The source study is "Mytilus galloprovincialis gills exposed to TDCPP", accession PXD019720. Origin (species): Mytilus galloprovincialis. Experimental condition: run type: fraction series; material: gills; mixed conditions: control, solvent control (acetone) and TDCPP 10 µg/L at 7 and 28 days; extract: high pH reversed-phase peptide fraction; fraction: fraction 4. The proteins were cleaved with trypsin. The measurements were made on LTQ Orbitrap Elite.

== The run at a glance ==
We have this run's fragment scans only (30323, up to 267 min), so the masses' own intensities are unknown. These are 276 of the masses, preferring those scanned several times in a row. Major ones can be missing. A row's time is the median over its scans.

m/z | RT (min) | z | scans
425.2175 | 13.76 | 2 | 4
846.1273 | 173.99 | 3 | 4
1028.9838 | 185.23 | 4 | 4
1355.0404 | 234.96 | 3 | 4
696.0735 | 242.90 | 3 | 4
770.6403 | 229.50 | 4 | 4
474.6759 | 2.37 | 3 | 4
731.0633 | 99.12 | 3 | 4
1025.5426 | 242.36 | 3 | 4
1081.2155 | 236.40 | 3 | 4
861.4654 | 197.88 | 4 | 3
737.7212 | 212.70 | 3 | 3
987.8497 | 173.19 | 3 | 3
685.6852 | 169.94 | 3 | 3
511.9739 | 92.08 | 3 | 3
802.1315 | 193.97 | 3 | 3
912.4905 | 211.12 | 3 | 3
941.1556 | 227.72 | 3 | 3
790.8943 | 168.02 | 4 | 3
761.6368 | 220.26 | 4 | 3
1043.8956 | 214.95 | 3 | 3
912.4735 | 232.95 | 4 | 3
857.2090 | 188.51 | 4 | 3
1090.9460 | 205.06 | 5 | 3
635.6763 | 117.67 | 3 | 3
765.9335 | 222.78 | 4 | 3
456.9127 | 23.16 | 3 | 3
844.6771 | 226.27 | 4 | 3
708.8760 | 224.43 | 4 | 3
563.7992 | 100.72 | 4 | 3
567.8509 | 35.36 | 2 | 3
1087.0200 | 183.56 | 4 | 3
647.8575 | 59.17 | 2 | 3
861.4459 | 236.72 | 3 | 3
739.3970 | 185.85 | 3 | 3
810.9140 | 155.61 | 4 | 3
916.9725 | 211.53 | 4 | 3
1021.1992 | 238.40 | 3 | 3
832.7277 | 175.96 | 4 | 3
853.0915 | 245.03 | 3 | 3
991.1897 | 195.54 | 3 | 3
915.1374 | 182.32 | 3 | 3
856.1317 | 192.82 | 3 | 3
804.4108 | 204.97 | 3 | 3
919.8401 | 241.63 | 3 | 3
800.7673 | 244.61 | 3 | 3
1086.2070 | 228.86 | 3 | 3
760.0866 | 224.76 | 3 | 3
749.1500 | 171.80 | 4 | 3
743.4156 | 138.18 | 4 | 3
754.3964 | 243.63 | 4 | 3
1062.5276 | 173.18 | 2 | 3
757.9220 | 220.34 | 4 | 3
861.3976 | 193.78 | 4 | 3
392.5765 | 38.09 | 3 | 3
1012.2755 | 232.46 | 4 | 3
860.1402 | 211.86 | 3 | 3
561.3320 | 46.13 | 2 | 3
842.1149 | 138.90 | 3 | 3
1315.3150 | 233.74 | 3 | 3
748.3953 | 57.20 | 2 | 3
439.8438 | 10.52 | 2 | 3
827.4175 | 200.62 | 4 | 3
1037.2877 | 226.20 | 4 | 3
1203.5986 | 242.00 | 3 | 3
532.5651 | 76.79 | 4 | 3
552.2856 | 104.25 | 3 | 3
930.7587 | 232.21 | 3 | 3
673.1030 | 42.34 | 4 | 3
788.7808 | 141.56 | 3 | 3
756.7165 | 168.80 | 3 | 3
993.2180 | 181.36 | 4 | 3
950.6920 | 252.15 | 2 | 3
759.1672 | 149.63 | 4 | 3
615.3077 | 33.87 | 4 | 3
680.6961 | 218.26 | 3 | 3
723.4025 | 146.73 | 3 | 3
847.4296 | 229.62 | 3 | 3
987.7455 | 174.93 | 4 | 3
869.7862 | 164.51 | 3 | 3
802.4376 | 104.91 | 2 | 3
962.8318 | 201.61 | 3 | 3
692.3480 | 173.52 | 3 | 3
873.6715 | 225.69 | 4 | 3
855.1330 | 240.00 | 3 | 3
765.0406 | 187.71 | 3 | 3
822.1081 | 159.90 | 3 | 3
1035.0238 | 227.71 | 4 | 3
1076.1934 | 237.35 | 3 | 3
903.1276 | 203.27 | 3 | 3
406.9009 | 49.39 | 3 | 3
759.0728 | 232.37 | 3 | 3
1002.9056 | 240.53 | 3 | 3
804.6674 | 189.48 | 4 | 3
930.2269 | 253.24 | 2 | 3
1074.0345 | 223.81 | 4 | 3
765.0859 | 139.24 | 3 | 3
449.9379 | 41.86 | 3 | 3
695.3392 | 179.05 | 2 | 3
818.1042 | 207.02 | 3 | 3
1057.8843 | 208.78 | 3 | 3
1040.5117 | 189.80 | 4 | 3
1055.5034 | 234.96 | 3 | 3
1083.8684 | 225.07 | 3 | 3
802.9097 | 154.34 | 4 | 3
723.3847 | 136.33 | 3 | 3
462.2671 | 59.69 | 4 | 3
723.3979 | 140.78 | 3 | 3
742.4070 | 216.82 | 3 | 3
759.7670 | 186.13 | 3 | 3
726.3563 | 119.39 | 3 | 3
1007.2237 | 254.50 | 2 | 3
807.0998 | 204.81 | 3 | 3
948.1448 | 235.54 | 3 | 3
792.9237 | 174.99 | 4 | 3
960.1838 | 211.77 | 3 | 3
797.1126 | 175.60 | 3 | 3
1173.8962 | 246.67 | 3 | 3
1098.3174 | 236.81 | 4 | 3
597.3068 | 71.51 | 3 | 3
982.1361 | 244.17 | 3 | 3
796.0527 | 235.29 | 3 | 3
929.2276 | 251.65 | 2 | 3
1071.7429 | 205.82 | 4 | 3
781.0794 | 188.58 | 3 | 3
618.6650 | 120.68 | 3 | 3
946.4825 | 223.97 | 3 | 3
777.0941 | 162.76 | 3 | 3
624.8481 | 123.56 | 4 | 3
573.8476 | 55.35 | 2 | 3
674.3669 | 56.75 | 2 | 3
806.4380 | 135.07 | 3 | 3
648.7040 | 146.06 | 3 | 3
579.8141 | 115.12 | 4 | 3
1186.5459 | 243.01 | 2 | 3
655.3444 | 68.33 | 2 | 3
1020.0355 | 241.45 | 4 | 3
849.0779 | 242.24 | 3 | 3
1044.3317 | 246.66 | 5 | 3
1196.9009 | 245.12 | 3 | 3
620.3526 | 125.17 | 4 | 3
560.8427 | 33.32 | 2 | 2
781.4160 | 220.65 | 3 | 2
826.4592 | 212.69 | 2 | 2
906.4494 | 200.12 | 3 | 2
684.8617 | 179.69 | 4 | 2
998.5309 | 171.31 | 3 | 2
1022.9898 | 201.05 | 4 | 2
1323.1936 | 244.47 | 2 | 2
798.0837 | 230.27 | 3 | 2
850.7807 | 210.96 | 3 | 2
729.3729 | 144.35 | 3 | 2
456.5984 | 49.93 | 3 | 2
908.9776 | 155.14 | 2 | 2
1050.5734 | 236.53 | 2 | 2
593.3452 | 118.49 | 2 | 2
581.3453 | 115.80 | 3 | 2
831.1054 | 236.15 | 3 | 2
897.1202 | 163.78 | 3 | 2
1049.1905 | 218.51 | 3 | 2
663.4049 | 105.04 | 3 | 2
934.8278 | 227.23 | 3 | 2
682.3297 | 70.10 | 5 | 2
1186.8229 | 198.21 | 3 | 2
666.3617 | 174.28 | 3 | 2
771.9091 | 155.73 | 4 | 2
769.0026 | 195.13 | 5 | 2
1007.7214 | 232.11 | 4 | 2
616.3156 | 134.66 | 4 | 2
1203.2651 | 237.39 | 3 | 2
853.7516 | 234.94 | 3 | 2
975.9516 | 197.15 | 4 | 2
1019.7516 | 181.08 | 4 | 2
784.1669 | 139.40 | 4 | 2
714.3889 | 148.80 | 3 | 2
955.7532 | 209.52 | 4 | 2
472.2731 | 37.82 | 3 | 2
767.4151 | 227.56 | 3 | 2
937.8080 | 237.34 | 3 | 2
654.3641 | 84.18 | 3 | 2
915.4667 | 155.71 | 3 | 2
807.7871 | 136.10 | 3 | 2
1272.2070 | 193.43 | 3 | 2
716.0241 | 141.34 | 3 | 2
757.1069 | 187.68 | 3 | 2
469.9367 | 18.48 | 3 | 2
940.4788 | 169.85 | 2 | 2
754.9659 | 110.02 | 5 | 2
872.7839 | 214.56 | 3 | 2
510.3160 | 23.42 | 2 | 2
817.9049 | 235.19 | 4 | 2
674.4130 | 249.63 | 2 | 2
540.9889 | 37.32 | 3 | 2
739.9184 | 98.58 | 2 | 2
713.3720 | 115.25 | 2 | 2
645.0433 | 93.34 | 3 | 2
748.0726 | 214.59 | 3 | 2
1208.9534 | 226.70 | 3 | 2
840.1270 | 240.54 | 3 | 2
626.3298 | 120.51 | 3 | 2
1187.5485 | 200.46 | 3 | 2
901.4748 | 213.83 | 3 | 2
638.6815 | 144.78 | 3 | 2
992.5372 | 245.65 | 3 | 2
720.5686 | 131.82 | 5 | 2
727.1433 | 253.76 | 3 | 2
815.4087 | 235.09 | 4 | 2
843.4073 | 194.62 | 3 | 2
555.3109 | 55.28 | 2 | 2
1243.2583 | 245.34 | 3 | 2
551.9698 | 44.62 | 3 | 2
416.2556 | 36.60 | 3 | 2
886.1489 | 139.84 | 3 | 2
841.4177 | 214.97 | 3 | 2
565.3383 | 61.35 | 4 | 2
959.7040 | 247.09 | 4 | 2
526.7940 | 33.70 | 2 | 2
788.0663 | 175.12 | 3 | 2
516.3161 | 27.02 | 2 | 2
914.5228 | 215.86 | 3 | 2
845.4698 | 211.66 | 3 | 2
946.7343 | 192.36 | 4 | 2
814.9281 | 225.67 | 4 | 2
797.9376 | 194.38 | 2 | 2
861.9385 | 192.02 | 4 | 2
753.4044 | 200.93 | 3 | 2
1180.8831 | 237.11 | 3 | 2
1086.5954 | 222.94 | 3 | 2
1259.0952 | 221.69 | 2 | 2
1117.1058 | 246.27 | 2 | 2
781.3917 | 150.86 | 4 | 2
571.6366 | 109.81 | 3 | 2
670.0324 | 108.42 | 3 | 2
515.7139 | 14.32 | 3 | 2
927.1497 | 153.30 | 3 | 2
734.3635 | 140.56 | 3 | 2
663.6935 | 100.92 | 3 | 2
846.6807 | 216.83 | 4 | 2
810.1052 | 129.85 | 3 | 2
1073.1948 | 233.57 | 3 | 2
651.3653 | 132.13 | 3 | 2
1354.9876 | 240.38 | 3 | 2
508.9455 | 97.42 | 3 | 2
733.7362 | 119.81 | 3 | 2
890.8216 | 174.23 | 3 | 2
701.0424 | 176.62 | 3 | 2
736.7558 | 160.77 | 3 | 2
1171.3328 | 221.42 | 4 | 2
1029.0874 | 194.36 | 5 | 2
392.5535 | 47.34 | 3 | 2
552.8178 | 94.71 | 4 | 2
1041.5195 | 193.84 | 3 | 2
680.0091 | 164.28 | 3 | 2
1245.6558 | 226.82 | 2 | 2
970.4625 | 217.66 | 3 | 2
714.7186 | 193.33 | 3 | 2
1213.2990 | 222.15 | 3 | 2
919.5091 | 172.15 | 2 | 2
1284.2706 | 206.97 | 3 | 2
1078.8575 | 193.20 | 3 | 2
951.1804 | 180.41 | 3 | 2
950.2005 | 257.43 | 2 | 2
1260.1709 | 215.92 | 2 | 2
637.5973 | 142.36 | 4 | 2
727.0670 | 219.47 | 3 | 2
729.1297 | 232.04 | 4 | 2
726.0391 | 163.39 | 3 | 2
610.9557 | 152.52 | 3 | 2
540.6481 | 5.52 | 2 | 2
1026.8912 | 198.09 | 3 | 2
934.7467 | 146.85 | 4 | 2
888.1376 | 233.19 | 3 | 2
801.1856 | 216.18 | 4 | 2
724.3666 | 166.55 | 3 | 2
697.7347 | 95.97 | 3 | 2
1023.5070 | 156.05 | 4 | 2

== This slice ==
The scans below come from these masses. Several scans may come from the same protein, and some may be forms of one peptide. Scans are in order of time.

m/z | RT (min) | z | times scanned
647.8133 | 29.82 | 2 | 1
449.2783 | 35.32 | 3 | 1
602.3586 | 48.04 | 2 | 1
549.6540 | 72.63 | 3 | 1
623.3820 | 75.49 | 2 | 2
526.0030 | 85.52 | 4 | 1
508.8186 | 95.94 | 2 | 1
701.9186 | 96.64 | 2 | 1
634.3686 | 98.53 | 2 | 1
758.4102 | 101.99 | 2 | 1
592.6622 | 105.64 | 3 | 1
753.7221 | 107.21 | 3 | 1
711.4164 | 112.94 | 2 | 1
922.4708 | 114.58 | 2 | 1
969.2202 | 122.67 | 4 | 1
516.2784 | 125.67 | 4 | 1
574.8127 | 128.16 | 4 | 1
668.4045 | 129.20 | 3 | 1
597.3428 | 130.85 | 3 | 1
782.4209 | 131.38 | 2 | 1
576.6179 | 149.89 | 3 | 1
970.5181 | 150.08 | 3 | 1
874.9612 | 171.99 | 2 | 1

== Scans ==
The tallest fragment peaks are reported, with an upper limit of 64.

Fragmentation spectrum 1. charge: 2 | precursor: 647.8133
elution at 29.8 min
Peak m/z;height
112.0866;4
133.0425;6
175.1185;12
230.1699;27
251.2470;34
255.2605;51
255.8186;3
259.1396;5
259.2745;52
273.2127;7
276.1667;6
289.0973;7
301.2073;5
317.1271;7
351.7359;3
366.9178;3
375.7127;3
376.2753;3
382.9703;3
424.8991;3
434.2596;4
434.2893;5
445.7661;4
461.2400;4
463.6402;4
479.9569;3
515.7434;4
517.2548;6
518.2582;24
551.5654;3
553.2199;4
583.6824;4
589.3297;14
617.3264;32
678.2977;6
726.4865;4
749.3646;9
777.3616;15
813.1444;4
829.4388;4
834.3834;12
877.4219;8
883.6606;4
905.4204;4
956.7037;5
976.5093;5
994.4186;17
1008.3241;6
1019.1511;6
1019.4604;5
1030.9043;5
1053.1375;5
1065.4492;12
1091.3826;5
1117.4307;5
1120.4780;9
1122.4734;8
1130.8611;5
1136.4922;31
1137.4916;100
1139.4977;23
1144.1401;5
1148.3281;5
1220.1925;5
Matched peaks:
- Imm-R-NH3, 112.09
- Imm-C(cam), 133.04
- y1, 175.12
- tag ion, 230.17
- y2-NH3, 259.14
- a1, 273.21
- y2, 276.17
- b1, 301.21
- internal-C(+57.02)GV, 317.13
- b2, 461.24
- b3, 518.26
- a4, 589.33
- b4, 617.33
- y5, 678.30
- a5, 749.36
- b5, 777.36
- y7, 834.38
- a6, 877.42
- b6, 905.42
- y8, 994.42
- b7, 1019.46
Shortlist:
  (+229.16)-AC(+57.02)GVC(+57.02)QNTR - firm
From: Metalloendopeptidase (MGAL_10B042933, A0A8B6GRQ7)

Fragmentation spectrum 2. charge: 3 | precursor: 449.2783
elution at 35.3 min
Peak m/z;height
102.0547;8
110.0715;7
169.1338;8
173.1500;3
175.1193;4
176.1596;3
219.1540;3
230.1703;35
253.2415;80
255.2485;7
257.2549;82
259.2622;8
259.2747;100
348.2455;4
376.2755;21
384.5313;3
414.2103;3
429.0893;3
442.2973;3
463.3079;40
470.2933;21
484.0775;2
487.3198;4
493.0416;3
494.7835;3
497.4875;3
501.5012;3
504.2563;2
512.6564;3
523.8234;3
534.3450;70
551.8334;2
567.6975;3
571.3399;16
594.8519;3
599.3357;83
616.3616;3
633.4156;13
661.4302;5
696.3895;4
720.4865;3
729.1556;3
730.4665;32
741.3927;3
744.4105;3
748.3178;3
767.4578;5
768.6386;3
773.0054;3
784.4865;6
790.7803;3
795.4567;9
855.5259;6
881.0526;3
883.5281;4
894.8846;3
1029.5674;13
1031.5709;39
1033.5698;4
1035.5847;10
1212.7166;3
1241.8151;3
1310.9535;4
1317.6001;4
Matched peaks:
- Imm-E, 102.05
- tag ion, 230.17
- y1, 376.28
- y2, 463.31
- b2-NH3, 470.29
- b2, 487.32
- y3, 534.35
- b3-NH3, 599.34
- b3, 616.36
- y4, 633.42
- b4-NH3, 696.39
- y5, 730.47
- b5-NH3, 795.46
- a6, 855.53
- b6, 883.53
Shortlist:
  (+229.16)-TREPVASK(+229.16) - firm
From: Septin 7 (MGAL_10B012631, A0A8B6EAT0)

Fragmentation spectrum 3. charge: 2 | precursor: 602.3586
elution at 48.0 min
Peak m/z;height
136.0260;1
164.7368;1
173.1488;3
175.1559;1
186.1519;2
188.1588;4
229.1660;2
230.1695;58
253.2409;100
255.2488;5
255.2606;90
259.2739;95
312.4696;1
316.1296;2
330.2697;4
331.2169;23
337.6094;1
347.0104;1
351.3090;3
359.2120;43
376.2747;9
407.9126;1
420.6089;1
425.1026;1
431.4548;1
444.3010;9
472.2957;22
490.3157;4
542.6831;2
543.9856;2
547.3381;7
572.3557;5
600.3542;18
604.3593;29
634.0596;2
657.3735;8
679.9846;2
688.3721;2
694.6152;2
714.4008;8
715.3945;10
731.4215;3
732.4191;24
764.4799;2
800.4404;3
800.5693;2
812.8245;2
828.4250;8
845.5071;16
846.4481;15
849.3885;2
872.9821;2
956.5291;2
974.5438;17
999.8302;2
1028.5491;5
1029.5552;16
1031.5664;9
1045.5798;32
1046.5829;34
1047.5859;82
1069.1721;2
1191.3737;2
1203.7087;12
Matched peaks:
- tag ion, 230.17
- a1, 331.22
- b1, 359.21
- y1, 376.27
- a2, 444.30
- b2, 472.30
- y2, 490.32
- y3, 547.34
- a3, 572.36
- b3, 600.35
- y4, 604.36
- b4, 657.37
- b5, 714.40
- y5-NH3, 715.39
- y5, 732.42
- y6, 845.51
- parent, 1203.71
Shortlist:
  (+229.16)-EIQGGNK(+229.16) - firm
From: Uncharacterized protein (MGAL_10B091240, A0A8B6BMA1)

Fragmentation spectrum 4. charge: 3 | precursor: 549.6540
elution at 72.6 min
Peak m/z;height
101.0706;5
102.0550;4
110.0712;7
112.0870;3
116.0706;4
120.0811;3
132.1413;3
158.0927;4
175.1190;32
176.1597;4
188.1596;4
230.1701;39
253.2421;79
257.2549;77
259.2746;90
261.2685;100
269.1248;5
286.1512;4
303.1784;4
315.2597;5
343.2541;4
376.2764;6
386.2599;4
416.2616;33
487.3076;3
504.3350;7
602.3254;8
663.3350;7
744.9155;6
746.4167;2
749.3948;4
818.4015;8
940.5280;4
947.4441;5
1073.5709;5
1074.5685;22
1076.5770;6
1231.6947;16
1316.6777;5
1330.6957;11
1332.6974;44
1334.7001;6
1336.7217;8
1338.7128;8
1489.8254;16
Matched peaks:
- Imm-Q, 101.07
- Imm-E, 102.06
- Imm-R-NH3, 112.09
- y1-NH3, 158.09
- y1, 175.12
- tag ion, 230.17
- y2-NH3, 286.15
- y2, 303.18
- a1, 315.26
- b1, 343.25
- y3, 416.26
- y5, 602.33
- y7, 818.40
- y8, 947.44
- b7, 1231.69
Shortlist:
  (+229.16)-LK(+229.16)ESEADLQR - firm
From: Septin 7 (MGAL_10B012631, A0A8B6EAT0)

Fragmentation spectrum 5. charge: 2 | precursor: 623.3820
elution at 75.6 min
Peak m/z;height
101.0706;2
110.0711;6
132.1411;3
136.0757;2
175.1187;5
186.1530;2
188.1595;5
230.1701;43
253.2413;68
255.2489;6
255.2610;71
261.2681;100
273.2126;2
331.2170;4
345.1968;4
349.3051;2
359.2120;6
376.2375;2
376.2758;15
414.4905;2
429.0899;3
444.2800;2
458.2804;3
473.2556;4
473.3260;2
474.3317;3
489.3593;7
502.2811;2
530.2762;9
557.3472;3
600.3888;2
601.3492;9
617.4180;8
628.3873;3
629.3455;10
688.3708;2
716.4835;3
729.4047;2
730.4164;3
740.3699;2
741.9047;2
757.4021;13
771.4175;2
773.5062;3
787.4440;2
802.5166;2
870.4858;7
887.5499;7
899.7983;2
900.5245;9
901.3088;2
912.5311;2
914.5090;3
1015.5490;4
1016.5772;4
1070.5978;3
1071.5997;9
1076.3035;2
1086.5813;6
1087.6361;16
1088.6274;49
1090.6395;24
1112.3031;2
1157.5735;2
Matched peaks:
- Imm-Q, 101.07
- tag ion, 230.17
- a1, 331.22
- b1, 359.21
- y1, 376.28
- y6^2+, 444.28
- b2, 473.26
- y2, 489.36
- a3, 502.28
- b3, 530.28
- y3-NH3, 600.39
- a4, 601.35
- y3, 617.42
- b4, 629.35
- y4, 716.48
- a5, 729.40
- b5-NH3, 740.37
- b5, 757.40
- y5, 773.51
- b6, 870.49
- y6, 887.55
Shortlist:
  (+229.16)-ENGVQLK(+229.16) - firm
From: Septin 7 (MGAL_10B012631, A0A8B6EAT0)

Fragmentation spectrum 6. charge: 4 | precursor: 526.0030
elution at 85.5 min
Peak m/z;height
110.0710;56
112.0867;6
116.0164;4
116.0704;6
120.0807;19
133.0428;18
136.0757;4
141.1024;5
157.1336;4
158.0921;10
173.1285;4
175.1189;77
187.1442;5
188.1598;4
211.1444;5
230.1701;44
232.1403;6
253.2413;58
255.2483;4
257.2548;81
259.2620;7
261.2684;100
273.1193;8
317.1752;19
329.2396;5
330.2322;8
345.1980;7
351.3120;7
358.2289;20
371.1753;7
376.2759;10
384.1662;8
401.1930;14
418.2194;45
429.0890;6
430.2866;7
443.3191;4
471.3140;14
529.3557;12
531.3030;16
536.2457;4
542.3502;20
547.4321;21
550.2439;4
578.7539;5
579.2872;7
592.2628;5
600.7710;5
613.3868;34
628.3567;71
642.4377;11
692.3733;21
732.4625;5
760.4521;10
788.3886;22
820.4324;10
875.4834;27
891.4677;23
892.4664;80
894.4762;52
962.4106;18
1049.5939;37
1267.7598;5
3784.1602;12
Matched peaks:
- Imm-H, 110.07
- Imm-R-NH3, 112.09
- Imm-C(cam), 133.04
- y1-NH3, 158.09
- y1, 175.12
- tag ion, 230.17
- y2, 232.14
- b1, 345.20
- internal-LC(+57.02)P, 371.18
- y3-NH3, 401.19
- y3, 418.22
- y4, 531.30
- b7^2+, 550.24
- b8^2+, 600.77
- y5, 628.36
- y6, 788.39
- b6, 962.41
Shortlist:
  (+229.16)-DGC(+57.02)RDEHTLC(+57.02)PIWGR - firm
From: Metalloendopeptidase (MGAL_10B042933, A0A8B6GRQ7)

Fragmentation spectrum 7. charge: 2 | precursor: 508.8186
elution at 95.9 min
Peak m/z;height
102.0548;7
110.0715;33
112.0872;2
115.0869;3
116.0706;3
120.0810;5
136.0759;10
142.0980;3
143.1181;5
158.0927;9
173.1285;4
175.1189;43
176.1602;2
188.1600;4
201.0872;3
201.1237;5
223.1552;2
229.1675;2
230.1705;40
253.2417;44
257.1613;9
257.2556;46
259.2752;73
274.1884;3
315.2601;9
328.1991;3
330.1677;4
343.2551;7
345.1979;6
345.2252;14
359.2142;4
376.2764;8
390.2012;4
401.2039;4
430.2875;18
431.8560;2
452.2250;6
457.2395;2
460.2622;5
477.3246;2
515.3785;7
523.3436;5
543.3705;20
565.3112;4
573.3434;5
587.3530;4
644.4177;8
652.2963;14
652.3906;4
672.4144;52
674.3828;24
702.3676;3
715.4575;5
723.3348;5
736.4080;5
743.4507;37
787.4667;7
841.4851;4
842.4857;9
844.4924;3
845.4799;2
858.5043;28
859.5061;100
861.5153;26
Matched peaks:
- Imm-E, 102.05
- Imm-R-NH3, 112.09
- y1-NH3, 158.09
- y1, 175.12
- tag ion, 230.17
- y2-NH3, 257.16
- y2, 274.19
- a1, 315.26
- y3-NH3, 328.20
- internal-SIE, 330.17
- b1, 343.26
- y3, 345.23
- internal-SIEA, 401.20
- b2, 430.29
- y4-NH3, 457.24
- a3, 515.38
- b3, 543.37
- y5, 587.35
- a4, 644.42
- b4, 672.41
- y6, 674.38
- a5, 715.46
- b5, 743.45
Shortlist:
  (+229.16)-ISIEAVR - good
From: Metalloendopeptidase (MGAL_10B067281, A0A8B6BG18)

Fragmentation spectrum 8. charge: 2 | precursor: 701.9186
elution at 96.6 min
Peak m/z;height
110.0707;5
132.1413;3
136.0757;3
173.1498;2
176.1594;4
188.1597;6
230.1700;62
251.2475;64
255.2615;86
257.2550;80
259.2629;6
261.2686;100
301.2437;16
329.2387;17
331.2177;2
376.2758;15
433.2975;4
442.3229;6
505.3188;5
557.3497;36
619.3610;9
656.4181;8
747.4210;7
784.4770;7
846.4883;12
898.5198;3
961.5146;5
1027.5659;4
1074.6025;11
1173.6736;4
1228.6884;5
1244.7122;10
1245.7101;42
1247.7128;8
Matched peaks: none
Shortlist: none found

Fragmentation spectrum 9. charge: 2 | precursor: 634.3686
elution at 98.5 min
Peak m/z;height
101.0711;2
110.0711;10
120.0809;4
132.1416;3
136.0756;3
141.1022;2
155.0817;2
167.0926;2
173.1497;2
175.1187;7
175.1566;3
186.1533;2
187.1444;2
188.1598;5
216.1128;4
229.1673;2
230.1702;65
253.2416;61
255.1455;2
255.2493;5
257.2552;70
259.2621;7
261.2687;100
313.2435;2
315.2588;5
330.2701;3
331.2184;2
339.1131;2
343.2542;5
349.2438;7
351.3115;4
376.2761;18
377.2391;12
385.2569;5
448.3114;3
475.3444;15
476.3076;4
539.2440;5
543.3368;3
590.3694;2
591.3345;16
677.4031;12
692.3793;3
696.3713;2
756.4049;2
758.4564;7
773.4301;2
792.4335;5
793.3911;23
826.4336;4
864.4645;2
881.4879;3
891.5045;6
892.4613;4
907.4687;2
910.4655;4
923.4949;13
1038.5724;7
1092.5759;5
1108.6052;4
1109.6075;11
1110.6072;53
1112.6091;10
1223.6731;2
Matched peaks:
- Imm-F, 120.08
- tag ion, 230.17
- a1, 349.24
- y1, 376.28
- b1, 377.24
- a2, 448.31
- y2, 475.34
- b2, 476.31
- y3, 590.37
- b3, 591.33
- y4, 677.40
- y5, 792.43
- b5, 793.39
- a6, 864.46
- y6, 891.50
- b6, 892.46
Shortlist:
  (+229.16)-FVDSDVK(+229.16) - firm
From: Ribose-phosphate pyrophosphokinase (MGAL_10B001490, A0A8B6F652)

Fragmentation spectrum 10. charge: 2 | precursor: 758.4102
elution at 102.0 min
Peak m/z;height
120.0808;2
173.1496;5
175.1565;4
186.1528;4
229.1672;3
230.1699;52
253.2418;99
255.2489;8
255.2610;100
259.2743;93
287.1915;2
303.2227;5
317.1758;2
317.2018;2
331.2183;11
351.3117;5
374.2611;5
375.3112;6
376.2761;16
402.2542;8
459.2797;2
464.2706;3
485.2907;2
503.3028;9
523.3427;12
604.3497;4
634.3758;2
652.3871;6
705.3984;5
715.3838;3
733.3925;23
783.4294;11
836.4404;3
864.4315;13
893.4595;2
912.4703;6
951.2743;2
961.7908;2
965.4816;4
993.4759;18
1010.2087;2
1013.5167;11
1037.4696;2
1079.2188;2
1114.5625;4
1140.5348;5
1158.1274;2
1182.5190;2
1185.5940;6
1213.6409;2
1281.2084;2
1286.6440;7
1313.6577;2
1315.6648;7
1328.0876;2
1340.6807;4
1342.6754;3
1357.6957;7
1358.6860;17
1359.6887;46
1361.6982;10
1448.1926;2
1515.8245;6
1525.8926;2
Matched peaks:
- Imm-F, 120.08
- tag ion, 230.17
- a1, 303.22
- b1, 331.22
- a2, 374.26
- y1, 376.28
- b2, 402.25
- b3-H2O, 485.29
- b3, 503.30
- y2, 523.34
- b4, 604.35
- y3-H2O, 634.38
- y3, 652.39
- a5, 705.40
- b5-H2O, 715.38
- b5, 733.39
- y4, 783.43
- a6, 836.44
- b6, 864.43
- y5, 912.47
- a7, 965.48
- b7, 993.48
- y6, 1013.52
- y7, 1114.56
- b8, 1140.53
- y8, 1185.59
Shortlist:
  (+229.16)-TATTEMEFK(+229.16) - firm
From: Uncharacterized protein (MGAL_10B091240, A0A8B6BMA1)

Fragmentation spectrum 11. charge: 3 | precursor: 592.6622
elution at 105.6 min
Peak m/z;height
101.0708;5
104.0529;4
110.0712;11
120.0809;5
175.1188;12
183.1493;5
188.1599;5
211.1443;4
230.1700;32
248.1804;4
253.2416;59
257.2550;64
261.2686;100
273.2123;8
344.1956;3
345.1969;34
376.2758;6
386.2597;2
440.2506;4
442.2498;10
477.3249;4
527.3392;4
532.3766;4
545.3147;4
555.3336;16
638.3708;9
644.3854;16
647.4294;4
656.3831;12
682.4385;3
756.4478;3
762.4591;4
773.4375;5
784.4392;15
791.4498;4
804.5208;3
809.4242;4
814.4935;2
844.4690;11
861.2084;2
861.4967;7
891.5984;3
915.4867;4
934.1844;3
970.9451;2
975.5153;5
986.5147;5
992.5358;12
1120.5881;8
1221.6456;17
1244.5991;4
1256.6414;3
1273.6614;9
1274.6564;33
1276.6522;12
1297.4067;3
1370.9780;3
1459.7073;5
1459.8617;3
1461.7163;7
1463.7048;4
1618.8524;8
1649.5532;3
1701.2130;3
Matched peaks:
- Imm-Q, 101.07
- Imm-M, 104.05
- y1, 175.12
- tag ion, 230.17
- b1, 345.20
- internal-PLTQ, 440.25
- b2, 442.25
- a3, 527.34
- y2, 532.38
- b3, 555.33
- b4-H2O, 638.37
- b4, 656.38
- a5, 756.45
- y4-NH3, 773.44
- b5, 784.44
- y5-NH3, 844.47
- y5, 861.50
- b6, 915.49
- y6-NH3, 975.52
- b7, 986.51
- y6, 992.54
- y7, 1120.59
- y8, 1221.65
- b9, 1244.60
Shortlist:
  (+229.16)-DPLTQMAEEK(+229.16)R - firm
From: Septin 7 (MGAL_10B012631, A0A8B6EAT0)

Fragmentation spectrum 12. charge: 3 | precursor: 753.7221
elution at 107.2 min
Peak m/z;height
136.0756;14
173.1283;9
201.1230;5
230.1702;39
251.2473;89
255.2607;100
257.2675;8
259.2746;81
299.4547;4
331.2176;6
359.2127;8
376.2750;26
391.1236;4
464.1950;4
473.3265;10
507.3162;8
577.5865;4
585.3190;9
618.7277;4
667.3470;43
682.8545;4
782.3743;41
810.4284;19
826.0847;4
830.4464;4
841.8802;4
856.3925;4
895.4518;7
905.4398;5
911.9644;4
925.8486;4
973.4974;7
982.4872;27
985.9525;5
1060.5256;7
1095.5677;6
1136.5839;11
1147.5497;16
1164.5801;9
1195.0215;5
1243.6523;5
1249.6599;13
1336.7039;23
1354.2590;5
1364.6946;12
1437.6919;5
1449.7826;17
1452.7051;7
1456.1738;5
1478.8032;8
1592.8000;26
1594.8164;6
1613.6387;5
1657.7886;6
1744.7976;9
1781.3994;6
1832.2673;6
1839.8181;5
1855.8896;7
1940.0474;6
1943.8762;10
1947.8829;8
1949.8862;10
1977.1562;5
Matched peaks:
- Imm-Y, 136.08
- tag ion, 230.17
- a1, 331.22
- b1, 359.21
- y1, 376.28
- y2, 507.32
- b3-NH3, 585.32
- y3, 667.35
- b11^2+, 682.85
- y4, 782.37
- b6-NH3, 810.43
- y5, 895.45
- b7-NH3, 973.50
- y6, 982.49
- b8-NH3, 1060.53
- y7, 1095.57
- a9, 1136.58
- b9-NH3, 1147.55
- b9, 1164.58
- a11, 1336.70
- b11, 1364.69
- b13, 1592.80
- y13, 1657.79
Shortlist:
  (+229.16)-ESRPAGYSSLSIDC(+57.02)MK(+229.16) - firm
From: WSC domain-containing protein (MGAL_10B035930, A0A8B6FL04)

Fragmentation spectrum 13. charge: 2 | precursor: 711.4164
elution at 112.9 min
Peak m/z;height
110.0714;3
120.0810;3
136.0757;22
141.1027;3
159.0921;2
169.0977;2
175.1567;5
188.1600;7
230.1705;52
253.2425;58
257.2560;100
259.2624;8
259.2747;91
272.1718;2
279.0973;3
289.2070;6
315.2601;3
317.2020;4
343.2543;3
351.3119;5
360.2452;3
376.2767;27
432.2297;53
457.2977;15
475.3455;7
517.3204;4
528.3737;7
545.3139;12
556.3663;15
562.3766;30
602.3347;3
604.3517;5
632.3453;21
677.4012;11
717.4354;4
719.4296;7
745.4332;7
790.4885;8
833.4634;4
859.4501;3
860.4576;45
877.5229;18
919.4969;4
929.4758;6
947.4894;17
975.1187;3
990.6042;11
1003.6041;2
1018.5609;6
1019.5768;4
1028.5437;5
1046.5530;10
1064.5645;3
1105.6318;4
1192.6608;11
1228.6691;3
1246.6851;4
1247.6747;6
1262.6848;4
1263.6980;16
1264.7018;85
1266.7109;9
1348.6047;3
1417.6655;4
Matched peaks:
- tag ion, 230.17
- a1, 289.21
- b1, 317.20
- y1, 376.28
- b2, 432.23
- y2, 475.35
- a3, 517.32
- b3, 545.31
- y3, 562.38
- a4, 604.35
- b4, 632.35
- y4, 677.40
- a5, 717.44
- b5, 745.43
- y5, 790.49
- b6, 860.46
- y6, 877.52
- a7, 919.50
- b7-H2O, 929.48
- b7, 947.49
- y7, 990.60
- a8, 1018.56
- b8-H2O, 1028.54
- b8, 1046.55
- y8, 1105.63
Shortlist:
  (+229.16)-SDISLDSVK(+229.16) - firm
From: Metalloendopeptidase (MGAL_10B067281, A0A8B6BG18)

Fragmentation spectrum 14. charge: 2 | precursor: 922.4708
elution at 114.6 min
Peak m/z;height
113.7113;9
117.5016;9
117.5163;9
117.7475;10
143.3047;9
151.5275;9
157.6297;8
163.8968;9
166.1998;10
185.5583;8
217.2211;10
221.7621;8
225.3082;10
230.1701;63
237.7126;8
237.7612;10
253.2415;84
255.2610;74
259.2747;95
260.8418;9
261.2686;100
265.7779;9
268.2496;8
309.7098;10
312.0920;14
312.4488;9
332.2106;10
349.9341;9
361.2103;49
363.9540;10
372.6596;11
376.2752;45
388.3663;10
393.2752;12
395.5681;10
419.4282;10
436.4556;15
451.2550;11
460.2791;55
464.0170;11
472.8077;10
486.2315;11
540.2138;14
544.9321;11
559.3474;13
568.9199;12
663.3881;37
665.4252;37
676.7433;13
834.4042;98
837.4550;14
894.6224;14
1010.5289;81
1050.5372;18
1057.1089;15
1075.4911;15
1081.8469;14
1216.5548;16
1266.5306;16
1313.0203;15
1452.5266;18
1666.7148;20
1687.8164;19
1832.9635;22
Matched peaks:
- tag ion, 230.17
- b1, 361.21
- y1, 376.28
- b2, 460.28
- b3, 559.35
- y4, 663.39
- b5, 834.40
- y7, 1010.53
Shortlist:
  (+229.16)-MVVC(+57.02)DPSYATDK(+229.16) - firm
From: Rab GDP dissociation inhibitor (MGAL_10B006587, A0A8B6BG90)

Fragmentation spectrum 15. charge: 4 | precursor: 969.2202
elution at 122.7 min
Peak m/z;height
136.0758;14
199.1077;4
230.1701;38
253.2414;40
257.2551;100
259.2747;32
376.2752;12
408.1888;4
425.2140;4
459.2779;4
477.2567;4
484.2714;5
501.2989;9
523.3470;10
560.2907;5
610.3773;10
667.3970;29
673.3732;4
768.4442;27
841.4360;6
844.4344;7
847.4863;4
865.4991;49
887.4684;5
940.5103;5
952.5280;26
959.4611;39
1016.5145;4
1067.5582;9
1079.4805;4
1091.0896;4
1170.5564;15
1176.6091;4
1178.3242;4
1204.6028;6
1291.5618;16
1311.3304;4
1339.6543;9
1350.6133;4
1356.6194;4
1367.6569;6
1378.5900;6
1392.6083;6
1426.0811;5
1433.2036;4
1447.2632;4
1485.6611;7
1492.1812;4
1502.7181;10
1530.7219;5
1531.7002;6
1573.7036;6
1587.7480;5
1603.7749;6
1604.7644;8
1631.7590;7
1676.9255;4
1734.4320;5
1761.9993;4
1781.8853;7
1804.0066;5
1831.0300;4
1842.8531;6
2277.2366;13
Matched peaks:
- Imm-Y, 136.08
- tag ion, 230.17
- y1, 376.28
- b2-NH3, 484.27
- b2, 501.30
- y2, 523.35
- y3, 610.38
- y4, 667.40
- y5, 768.44
- b5-NH3, 841.44
- y6-H2O, 847.49
- y6, 865.50
- internal-PDK(+229.16)TSE, 887.47
- b6-NH3, 940.51
- y7, 952.53
- y8, 1067.56
- a8, 1176.61
- b8, 1204.60
- b9-NH3, 1350.61
- y10, 1356.62
- b9, 1367.66
- y11, 1485.66
- a10, 1502.72
- b10, 1530.72
- a11, 1603.77
- b11, 1631.76
Shortlist:
  (+229.16)-DRPPYVSC(+57.02)YYTPDK(+229.16)TSEEC(+57.02)DSPTGSFK(+229.16) - firm
From: Uncharacterized protein (MGAL_10B044265, A0A8B6BHE2)

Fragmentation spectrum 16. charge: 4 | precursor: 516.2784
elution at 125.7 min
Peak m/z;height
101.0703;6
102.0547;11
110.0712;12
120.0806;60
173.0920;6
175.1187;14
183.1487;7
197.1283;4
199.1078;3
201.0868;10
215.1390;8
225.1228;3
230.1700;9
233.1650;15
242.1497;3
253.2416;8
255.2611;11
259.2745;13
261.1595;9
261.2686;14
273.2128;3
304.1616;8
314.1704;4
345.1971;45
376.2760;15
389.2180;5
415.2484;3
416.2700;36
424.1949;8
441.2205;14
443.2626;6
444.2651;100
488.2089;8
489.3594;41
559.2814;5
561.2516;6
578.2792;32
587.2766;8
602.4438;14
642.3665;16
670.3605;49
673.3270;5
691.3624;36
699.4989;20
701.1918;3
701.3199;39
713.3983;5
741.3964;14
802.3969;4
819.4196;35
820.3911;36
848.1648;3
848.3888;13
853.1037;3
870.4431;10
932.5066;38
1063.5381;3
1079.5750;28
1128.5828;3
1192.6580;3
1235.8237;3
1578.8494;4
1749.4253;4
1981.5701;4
Matched peaks:
- Imm-Q, 101.07
- Imm-E, 102.05
- Imm-H, 110.07
- Imm-F, 120.08
- internal-EA-CO, 173.09
- y1, 175.12
- internal-VP, 197.13
- internal-EA, 201.09
- tag ion, 230.17
- internal-IF-CO, 233.17
- internal-LQ, 242.15
- internal-IF, 261.16
- y2, 304.16
- internal-AEI, 314.17
- b1, 345.20
- internal-FLQ, 389.22
- a2, 416.27
- y3-NH3, 424.19
- y3, 441.22
- b2, 444.27
- y4-NH3, 561.25
- y4, 578.28
- a4, 642.37
- b4, 670.36
- y5, 691.36
- a5, 713.40
- b5, 741.40
- y6-NH3, 802.40
- y6, 819.42
- b6, 870.44
- y7, 932.51
- y8, 1079.58
- y9, 1192.66
Shortlist:
  (+229.16)-DVPEAEIFLQLHHER - firm
From: Spectrin beta (MGAL_10B013997, A0A8B6ERW8)

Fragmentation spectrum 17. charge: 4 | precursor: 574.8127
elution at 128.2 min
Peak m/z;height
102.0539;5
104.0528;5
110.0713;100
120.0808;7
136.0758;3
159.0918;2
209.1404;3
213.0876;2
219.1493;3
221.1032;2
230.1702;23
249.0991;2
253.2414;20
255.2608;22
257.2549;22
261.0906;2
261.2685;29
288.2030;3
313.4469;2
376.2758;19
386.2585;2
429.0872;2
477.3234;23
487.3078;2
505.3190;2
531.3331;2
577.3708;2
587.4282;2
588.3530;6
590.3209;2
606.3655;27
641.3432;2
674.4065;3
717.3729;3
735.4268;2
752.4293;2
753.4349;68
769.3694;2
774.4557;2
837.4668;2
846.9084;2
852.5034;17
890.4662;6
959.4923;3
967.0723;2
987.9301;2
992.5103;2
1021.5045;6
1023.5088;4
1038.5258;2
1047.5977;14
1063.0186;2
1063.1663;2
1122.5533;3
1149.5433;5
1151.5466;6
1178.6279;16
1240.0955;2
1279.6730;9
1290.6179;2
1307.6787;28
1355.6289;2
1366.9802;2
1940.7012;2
Matched peaks:
- Imm-E, 102.05
- Imm-M, 104.05
- Imm-H, 110.07
- Imm-F, 120.08
- tag ion, 230.17
- internal-ME, 261.09
- y1, 376.28
- y2, 477.32
- b1, 587.43
- y3-H2O, 588.35
- y3, 606.37
- y4-H2O, 735.43
- y4, 753.43
- y5, 852.50
- b5, 1047.60
- b6, 1178.63
- a7, 1279.67
- b7, 1307.68
Shortlist:
  (+229.16)-K(+229.16)MEAEMEHVFETK(+229.16) - firm
From: Septin 7 (MGAL_10B012631, A0A8B6EAT0)

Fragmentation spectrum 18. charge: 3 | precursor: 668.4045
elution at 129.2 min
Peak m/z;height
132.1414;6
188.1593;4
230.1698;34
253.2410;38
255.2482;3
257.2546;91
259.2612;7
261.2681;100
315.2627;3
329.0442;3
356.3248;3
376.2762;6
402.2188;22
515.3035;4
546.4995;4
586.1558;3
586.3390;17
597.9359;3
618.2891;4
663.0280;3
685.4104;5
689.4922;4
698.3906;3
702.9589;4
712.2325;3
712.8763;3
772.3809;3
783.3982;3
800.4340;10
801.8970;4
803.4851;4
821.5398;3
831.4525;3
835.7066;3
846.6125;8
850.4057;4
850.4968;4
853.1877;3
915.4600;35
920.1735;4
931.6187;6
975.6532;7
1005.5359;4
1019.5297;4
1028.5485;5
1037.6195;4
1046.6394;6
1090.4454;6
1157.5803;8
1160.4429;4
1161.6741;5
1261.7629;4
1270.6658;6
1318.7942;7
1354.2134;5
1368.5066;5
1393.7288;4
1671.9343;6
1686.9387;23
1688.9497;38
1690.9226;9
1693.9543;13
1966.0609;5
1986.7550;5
Matched peaks:
- tag ion, 230.17
- y1, 376.28
- b2, 402.22
- b3, 515.30
- b4, 586.34
- b5, 685.41
- b6, 800.43
- y3, 846.61
- y11-NH3^2+, 850.50
- b7, 915.46
- y4, 975.65
- b8, 1028.55
- b9, 1157.58
- b10, 1270.67
- y7, 1318.79
Shortlist:
  (+229.16)-GDIAVDDIELK(+229.16)K(+229.16) - firm
From: Metalloendopeptidase (MGAL_10B067281, A0A8B6BG18)

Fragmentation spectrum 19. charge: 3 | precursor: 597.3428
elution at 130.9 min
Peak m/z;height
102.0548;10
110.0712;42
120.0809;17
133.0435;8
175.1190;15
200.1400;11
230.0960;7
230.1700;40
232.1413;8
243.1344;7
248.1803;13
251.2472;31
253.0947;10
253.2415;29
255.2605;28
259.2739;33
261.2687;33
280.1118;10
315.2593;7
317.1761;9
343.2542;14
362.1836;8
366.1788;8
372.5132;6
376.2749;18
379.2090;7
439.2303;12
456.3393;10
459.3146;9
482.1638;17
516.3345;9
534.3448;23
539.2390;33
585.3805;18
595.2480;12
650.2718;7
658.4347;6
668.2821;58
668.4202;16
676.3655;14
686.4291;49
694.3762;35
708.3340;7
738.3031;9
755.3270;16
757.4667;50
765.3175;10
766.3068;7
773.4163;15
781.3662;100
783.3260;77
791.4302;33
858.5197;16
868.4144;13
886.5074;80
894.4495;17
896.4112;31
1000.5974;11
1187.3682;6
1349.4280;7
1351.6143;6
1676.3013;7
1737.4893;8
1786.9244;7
Matched peaks:
- Imm-E, 102.05
- Imm-C(cam), 133.04
- tag ion, 230.17
- a1, 315.26
- b1, 343.25
- y1, 376.27
- b2, 456.34
- y2-H2O, 459.31
- y3-H2O, 516.33
- y3, 534.34
- b3, 585.38
- a4, 658.43
- b4-H2O, 668.42
- y4-H2O, 676.37
- b4, 686.43
- y4, 694.38
- b5, 757.47
- y5-H2O, 773.42
- y5, 791.43
- a6, 858.52
- b6, 886.51
Shortlist:
  (+229.16)-IIETAELPC(+57.02)GTK(+229.16) - firm
From: Uncharacterized protein (MGAL_10B091240, A0A8B6BMA1)

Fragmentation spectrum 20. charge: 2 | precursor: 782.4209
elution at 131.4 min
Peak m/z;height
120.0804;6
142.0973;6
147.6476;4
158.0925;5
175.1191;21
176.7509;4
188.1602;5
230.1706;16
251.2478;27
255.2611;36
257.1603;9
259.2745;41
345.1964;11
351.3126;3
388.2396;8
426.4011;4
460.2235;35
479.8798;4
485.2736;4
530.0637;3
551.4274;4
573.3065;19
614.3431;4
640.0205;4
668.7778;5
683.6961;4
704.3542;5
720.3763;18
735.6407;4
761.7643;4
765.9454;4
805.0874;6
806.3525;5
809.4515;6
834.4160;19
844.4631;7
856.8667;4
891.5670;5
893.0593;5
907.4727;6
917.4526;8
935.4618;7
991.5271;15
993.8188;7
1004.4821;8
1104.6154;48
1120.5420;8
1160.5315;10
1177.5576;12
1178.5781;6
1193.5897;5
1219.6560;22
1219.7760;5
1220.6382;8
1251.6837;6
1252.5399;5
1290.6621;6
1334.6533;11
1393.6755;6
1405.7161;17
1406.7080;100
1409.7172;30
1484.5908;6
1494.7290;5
Matched peaks:
- Imm-F, 120.08
- y1-NH3, 158.09
- y1, 175.12
- tag ion, 230.17
- y2-NH3, 257.16
- b1, 345.20
- b2, 460.22
- b3, 573.31
- b4, 720.38
- b5, 834.42
- y8, 844.46
- a6, 907.47
- b6-H2O, 917.45
- b6, 935.46
- y9, 991.53
- y10, 1104.62
- b8, 1120.54
- b9-NH3, 1160.53
- b9, 1177.56
- y11, 1219.66
- b10, 1290.66
Shortlist:
  (+229.16)-DDLFNTNAGIVR - firm
From: Malate dehydrogenase (MGAL_10B042068, A0A8B6C2Y2)

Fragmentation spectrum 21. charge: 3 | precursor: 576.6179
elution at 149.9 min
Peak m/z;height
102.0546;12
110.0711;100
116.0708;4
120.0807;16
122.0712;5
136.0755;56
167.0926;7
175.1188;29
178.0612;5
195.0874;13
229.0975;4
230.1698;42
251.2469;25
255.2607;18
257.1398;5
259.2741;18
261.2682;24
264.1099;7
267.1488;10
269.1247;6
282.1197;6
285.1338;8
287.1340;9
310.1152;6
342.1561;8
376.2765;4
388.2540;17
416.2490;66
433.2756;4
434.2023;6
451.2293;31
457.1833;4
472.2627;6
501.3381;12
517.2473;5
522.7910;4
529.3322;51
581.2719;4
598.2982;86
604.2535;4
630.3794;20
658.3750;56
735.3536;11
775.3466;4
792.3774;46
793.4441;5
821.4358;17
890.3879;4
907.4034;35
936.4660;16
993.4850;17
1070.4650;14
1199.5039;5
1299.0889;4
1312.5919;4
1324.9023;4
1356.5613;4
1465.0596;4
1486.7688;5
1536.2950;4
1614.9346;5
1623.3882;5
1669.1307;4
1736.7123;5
Matched peaks:
- Imm-E, 102.05
- Imm-H, 110.07
- Imm-F, 120.08
- Imm-Y, 136.08
- internal-GH-CO, 167.09
- y1, 175.12
- internal-GH, 195.09
- tag ion, 230.17
- internal-HF-CO, 257.14
- internal-HF, 285.13
- y2-NH3, 287.13
- internal-N(+0.98)GH, 310.12
- internal-GHF, 342.16
- a1, 388.25
- b1, 416.25
- y3-NH3, 434.20
- y3, 451.23
- internal-N(+0.98)GHF, 457.18
- a2, 501.34
- b2, 529.33
- y4-NH3, 581.27
- y4, 598.30
- a3, 630.38
- b3, 658.38
- y5, 735.35
- y6-NH3, 775.35
- y6, 792.38
- a4, 793.44
- b4, 821.44
- y7, 907.40
- b5, 936.47
- b6, 993.49
- y8, 1070.47
- y9, 1199.50
- y10, 1312.59
Shortlist:
  (+229.16)-WIEYN(+0.98)GHFFER - firm
From: WSC domain-containing protein (MGAL_10B035930, A0A8B6FL04)

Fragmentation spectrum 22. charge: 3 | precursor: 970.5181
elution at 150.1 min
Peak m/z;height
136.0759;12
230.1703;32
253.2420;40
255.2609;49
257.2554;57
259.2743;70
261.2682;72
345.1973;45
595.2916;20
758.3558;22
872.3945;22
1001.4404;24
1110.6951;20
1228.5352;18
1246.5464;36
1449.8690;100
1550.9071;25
Matched peaks:
- Imm-Y, 136.08
- tag ion, 230.17
- b1, 345.20
- b3, 595.29
- b4, 758.36
- b6, 872.39
- b7, 1001.44
- y5, 1110.70
- b10-H2O, 1228.54
- b10, 1246.55
- y8, 1449.87
- y9, 1550.91
Shortlist:
  (+229.16)-N(+0.98)SYYGGESASITPLEDVYK(+229.16)K(+229.16) - good
From: Rab GDP dissociation inhibitor (MGAL_10B006587, A0A8B6BG90)

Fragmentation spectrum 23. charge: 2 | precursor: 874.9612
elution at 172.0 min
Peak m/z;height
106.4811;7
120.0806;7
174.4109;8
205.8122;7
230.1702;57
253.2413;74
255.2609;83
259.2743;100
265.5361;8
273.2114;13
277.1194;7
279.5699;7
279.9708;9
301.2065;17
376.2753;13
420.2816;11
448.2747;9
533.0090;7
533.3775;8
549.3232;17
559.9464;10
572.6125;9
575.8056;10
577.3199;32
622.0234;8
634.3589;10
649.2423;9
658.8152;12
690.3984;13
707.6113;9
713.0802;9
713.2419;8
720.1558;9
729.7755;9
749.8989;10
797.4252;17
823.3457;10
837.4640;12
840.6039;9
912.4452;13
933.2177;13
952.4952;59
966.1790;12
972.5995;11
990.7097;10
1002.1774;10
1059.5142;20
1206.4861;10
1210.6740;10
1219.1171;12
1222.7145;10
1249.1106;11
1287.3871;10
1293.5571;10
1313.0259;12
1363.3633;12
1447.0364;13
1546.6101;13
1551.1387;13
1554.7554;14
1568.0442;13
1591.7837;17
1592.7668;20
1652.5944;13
Matched peaks:
- Imm-F, 120.08
- tag ion, 230.17
- a1, 273.21
- b1, 301.21
- y1, 376.28
- a2, 420.28
- b2, 448.27
- a3, 549.32
- b3, 577.32
- y3, 634.36
- b4, 690.40
- y4, 797.43
- b5, 837.46
- y5, 912.45
- b6, 952.50
- y6, 1059.51
Shortlist:
  (+229.16)-AFELFDYEEK(+229.16) - firm
From: Centrin-1 (MGAL_10B019251, A0A8B6H194)

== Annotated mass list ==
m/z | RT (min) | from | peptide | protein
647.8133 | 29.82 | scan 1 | (+229.16)-AC(+57.02)GVC(+57.02)QNTR | Metalloendopeptidase (A0A8B6GRQ7)
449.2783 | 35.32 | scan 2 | (+229.16)-TREPVASK(+229.16) | Septin 7 (A0A8B6EAT0)
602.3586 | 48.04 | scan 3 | (+229.16)-EIQGGNK(+229.16) | Uncharacterized protein (A0A8B6BMA1)
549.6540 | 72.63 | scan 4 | (+229.16)-LK(+229.16)ESEADLQR | Septin 7 (A0A8B6EAT0)
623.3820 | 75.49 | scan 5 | (+229.16)-ENGVQLK(+229.16) | Septin 7 (A0A8B6EAT0)
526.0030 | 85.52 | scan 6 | (+229.16)-DGC(+57.02)RDEHTLC(+57.02)PIWGR | Metalloendopeptidase (A0A8B6GRQ7)
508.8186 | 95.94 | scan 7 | (+229.16)-ISIEAVR | Metalloendopeptidase (A0A8B6BG18)
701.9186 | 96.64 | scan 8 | no label | -
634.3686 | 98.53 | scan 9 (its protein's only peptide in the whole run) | (+229.16)-FVDSDVK(+229.16) | Ribose-phosphate pyrophosphokinase (A0A8B6F652) (rests on one peptide)
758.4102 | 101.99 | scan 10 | (+229.16)-TATTEMEFK(+229.16) | Uncharacterized protein (A0A8B6BMA1)
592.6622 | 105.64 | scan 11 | (+229.16)-DPLTQMAEEK(+229.16)R | Septin 7 (A0A8B6EAT0)
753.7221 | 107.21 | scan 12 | (+229.16)-ESRPAGYSSLSIDC(+57.02)MK(+229.16) | WSC domain-containing protein (A0A8B6FL04)
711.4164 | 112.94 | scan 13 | (+229.16)-SDISLDSVK(+229.16) | Metalloendopeptidase (A0A8B6BG18)
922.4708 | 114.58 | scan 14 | (+229.16)-MVVC(+57.02)DPSYATDK(+229.16) | Rab GDP dissociation inhibitor (A0A8B6BG90)
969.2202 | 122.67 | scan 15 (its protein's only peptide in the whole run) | (+229.16)-DRPPYVSC(+57.02)YYTPDK(+229.16)TSEEC(+57.02)DSPTGSFK(+229.16) | Uncharacterized protein (A0A8B6BHE2) (rests on one peptide)
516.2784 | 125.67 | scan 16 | (+229.16)-DVPEAEIFLQLHHER | Spectrin beta (A0A8B6ERW8)
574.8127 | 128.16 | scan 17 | (+229.16)-K(+229.16)MEAEMEHVFETK(+229.16) | Septin 7 (A0A8B6EAT0)
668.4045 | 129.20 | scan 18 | (+229.16)-GDIAVDDIELK(+229.16)K(+229.16) | Metalloendopeptidase (A0A8B6BG18)
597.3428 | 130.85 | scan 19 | (+229.16)-IIETAELPC(+57.02)GTK(+229.16) | Uncharacterized protein (A0A8B6BMA1)
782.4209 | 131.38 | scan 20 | (+229.16)-DDLFNTNAGIVR | Malate dehydrogenase (A0A8B6C2Y2)
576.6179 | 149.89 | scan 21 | (+229.16)-WIEYN(+0.98)GHFFER | WSC domain-containing protein (A0A8B6FL04)
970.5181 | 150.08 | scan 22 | (+229.16)-N(+0.98)SYYGGESASITPLEDVYK(+229.16)K(+229.16) | Rab GDP dissociation inhibitor (A0A8B6BG90)
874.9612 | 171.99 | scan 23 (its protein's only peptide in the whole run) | (+229.16)-AFELFDYEEK(+229.16) | Centrin-1 (A0A8B6H194) (rests on one peptide)

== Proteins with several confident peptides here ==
- Scans 1 and 6: 2 peptides of Metalloendopeptidase (MGAL_10B042933, A0A8B6GRQ7). These scans cover residues 724-732 and 809-823 of its 846 residues.
- Scans 2, 4, 5, 11 and 17: 5 peptides of Septin 7 (MGAL_10B012631, A0A8B6EAT0). These scans cover residues 142-149, 248-254, 478-488, 496-508 and 516-525 of its 587 residues.
- Scans 3, 10 and 19: 3 peptides of Uncharacterized protein (MGAL_10B091240, A0A8B6BMA1). These scans cover residues 37-45 and 114-132 of its 140 residues.
- Scans 7, 13 and 18: 3 peptides of Metalloendopeptidase (MGAL_10B067281, A0A8B6BG18). These scans cover residues 474-480, 665-676 and 906-914 of its 919 residues.
- Scans 12 and 21: 2 peptides of WSC domain-containing protein (MGAL_10B035930, A0A8B6FL04). These scans cover residues 95-105 and 129-144 of its 559 residues.
- Scans 14 and 22: 2 peptides of Rab GDP dissociation inhibitor (MGAL_10B006587, A0A8B6BG90). These scans cover residues 36-55 and 278-289 of its 440 residues.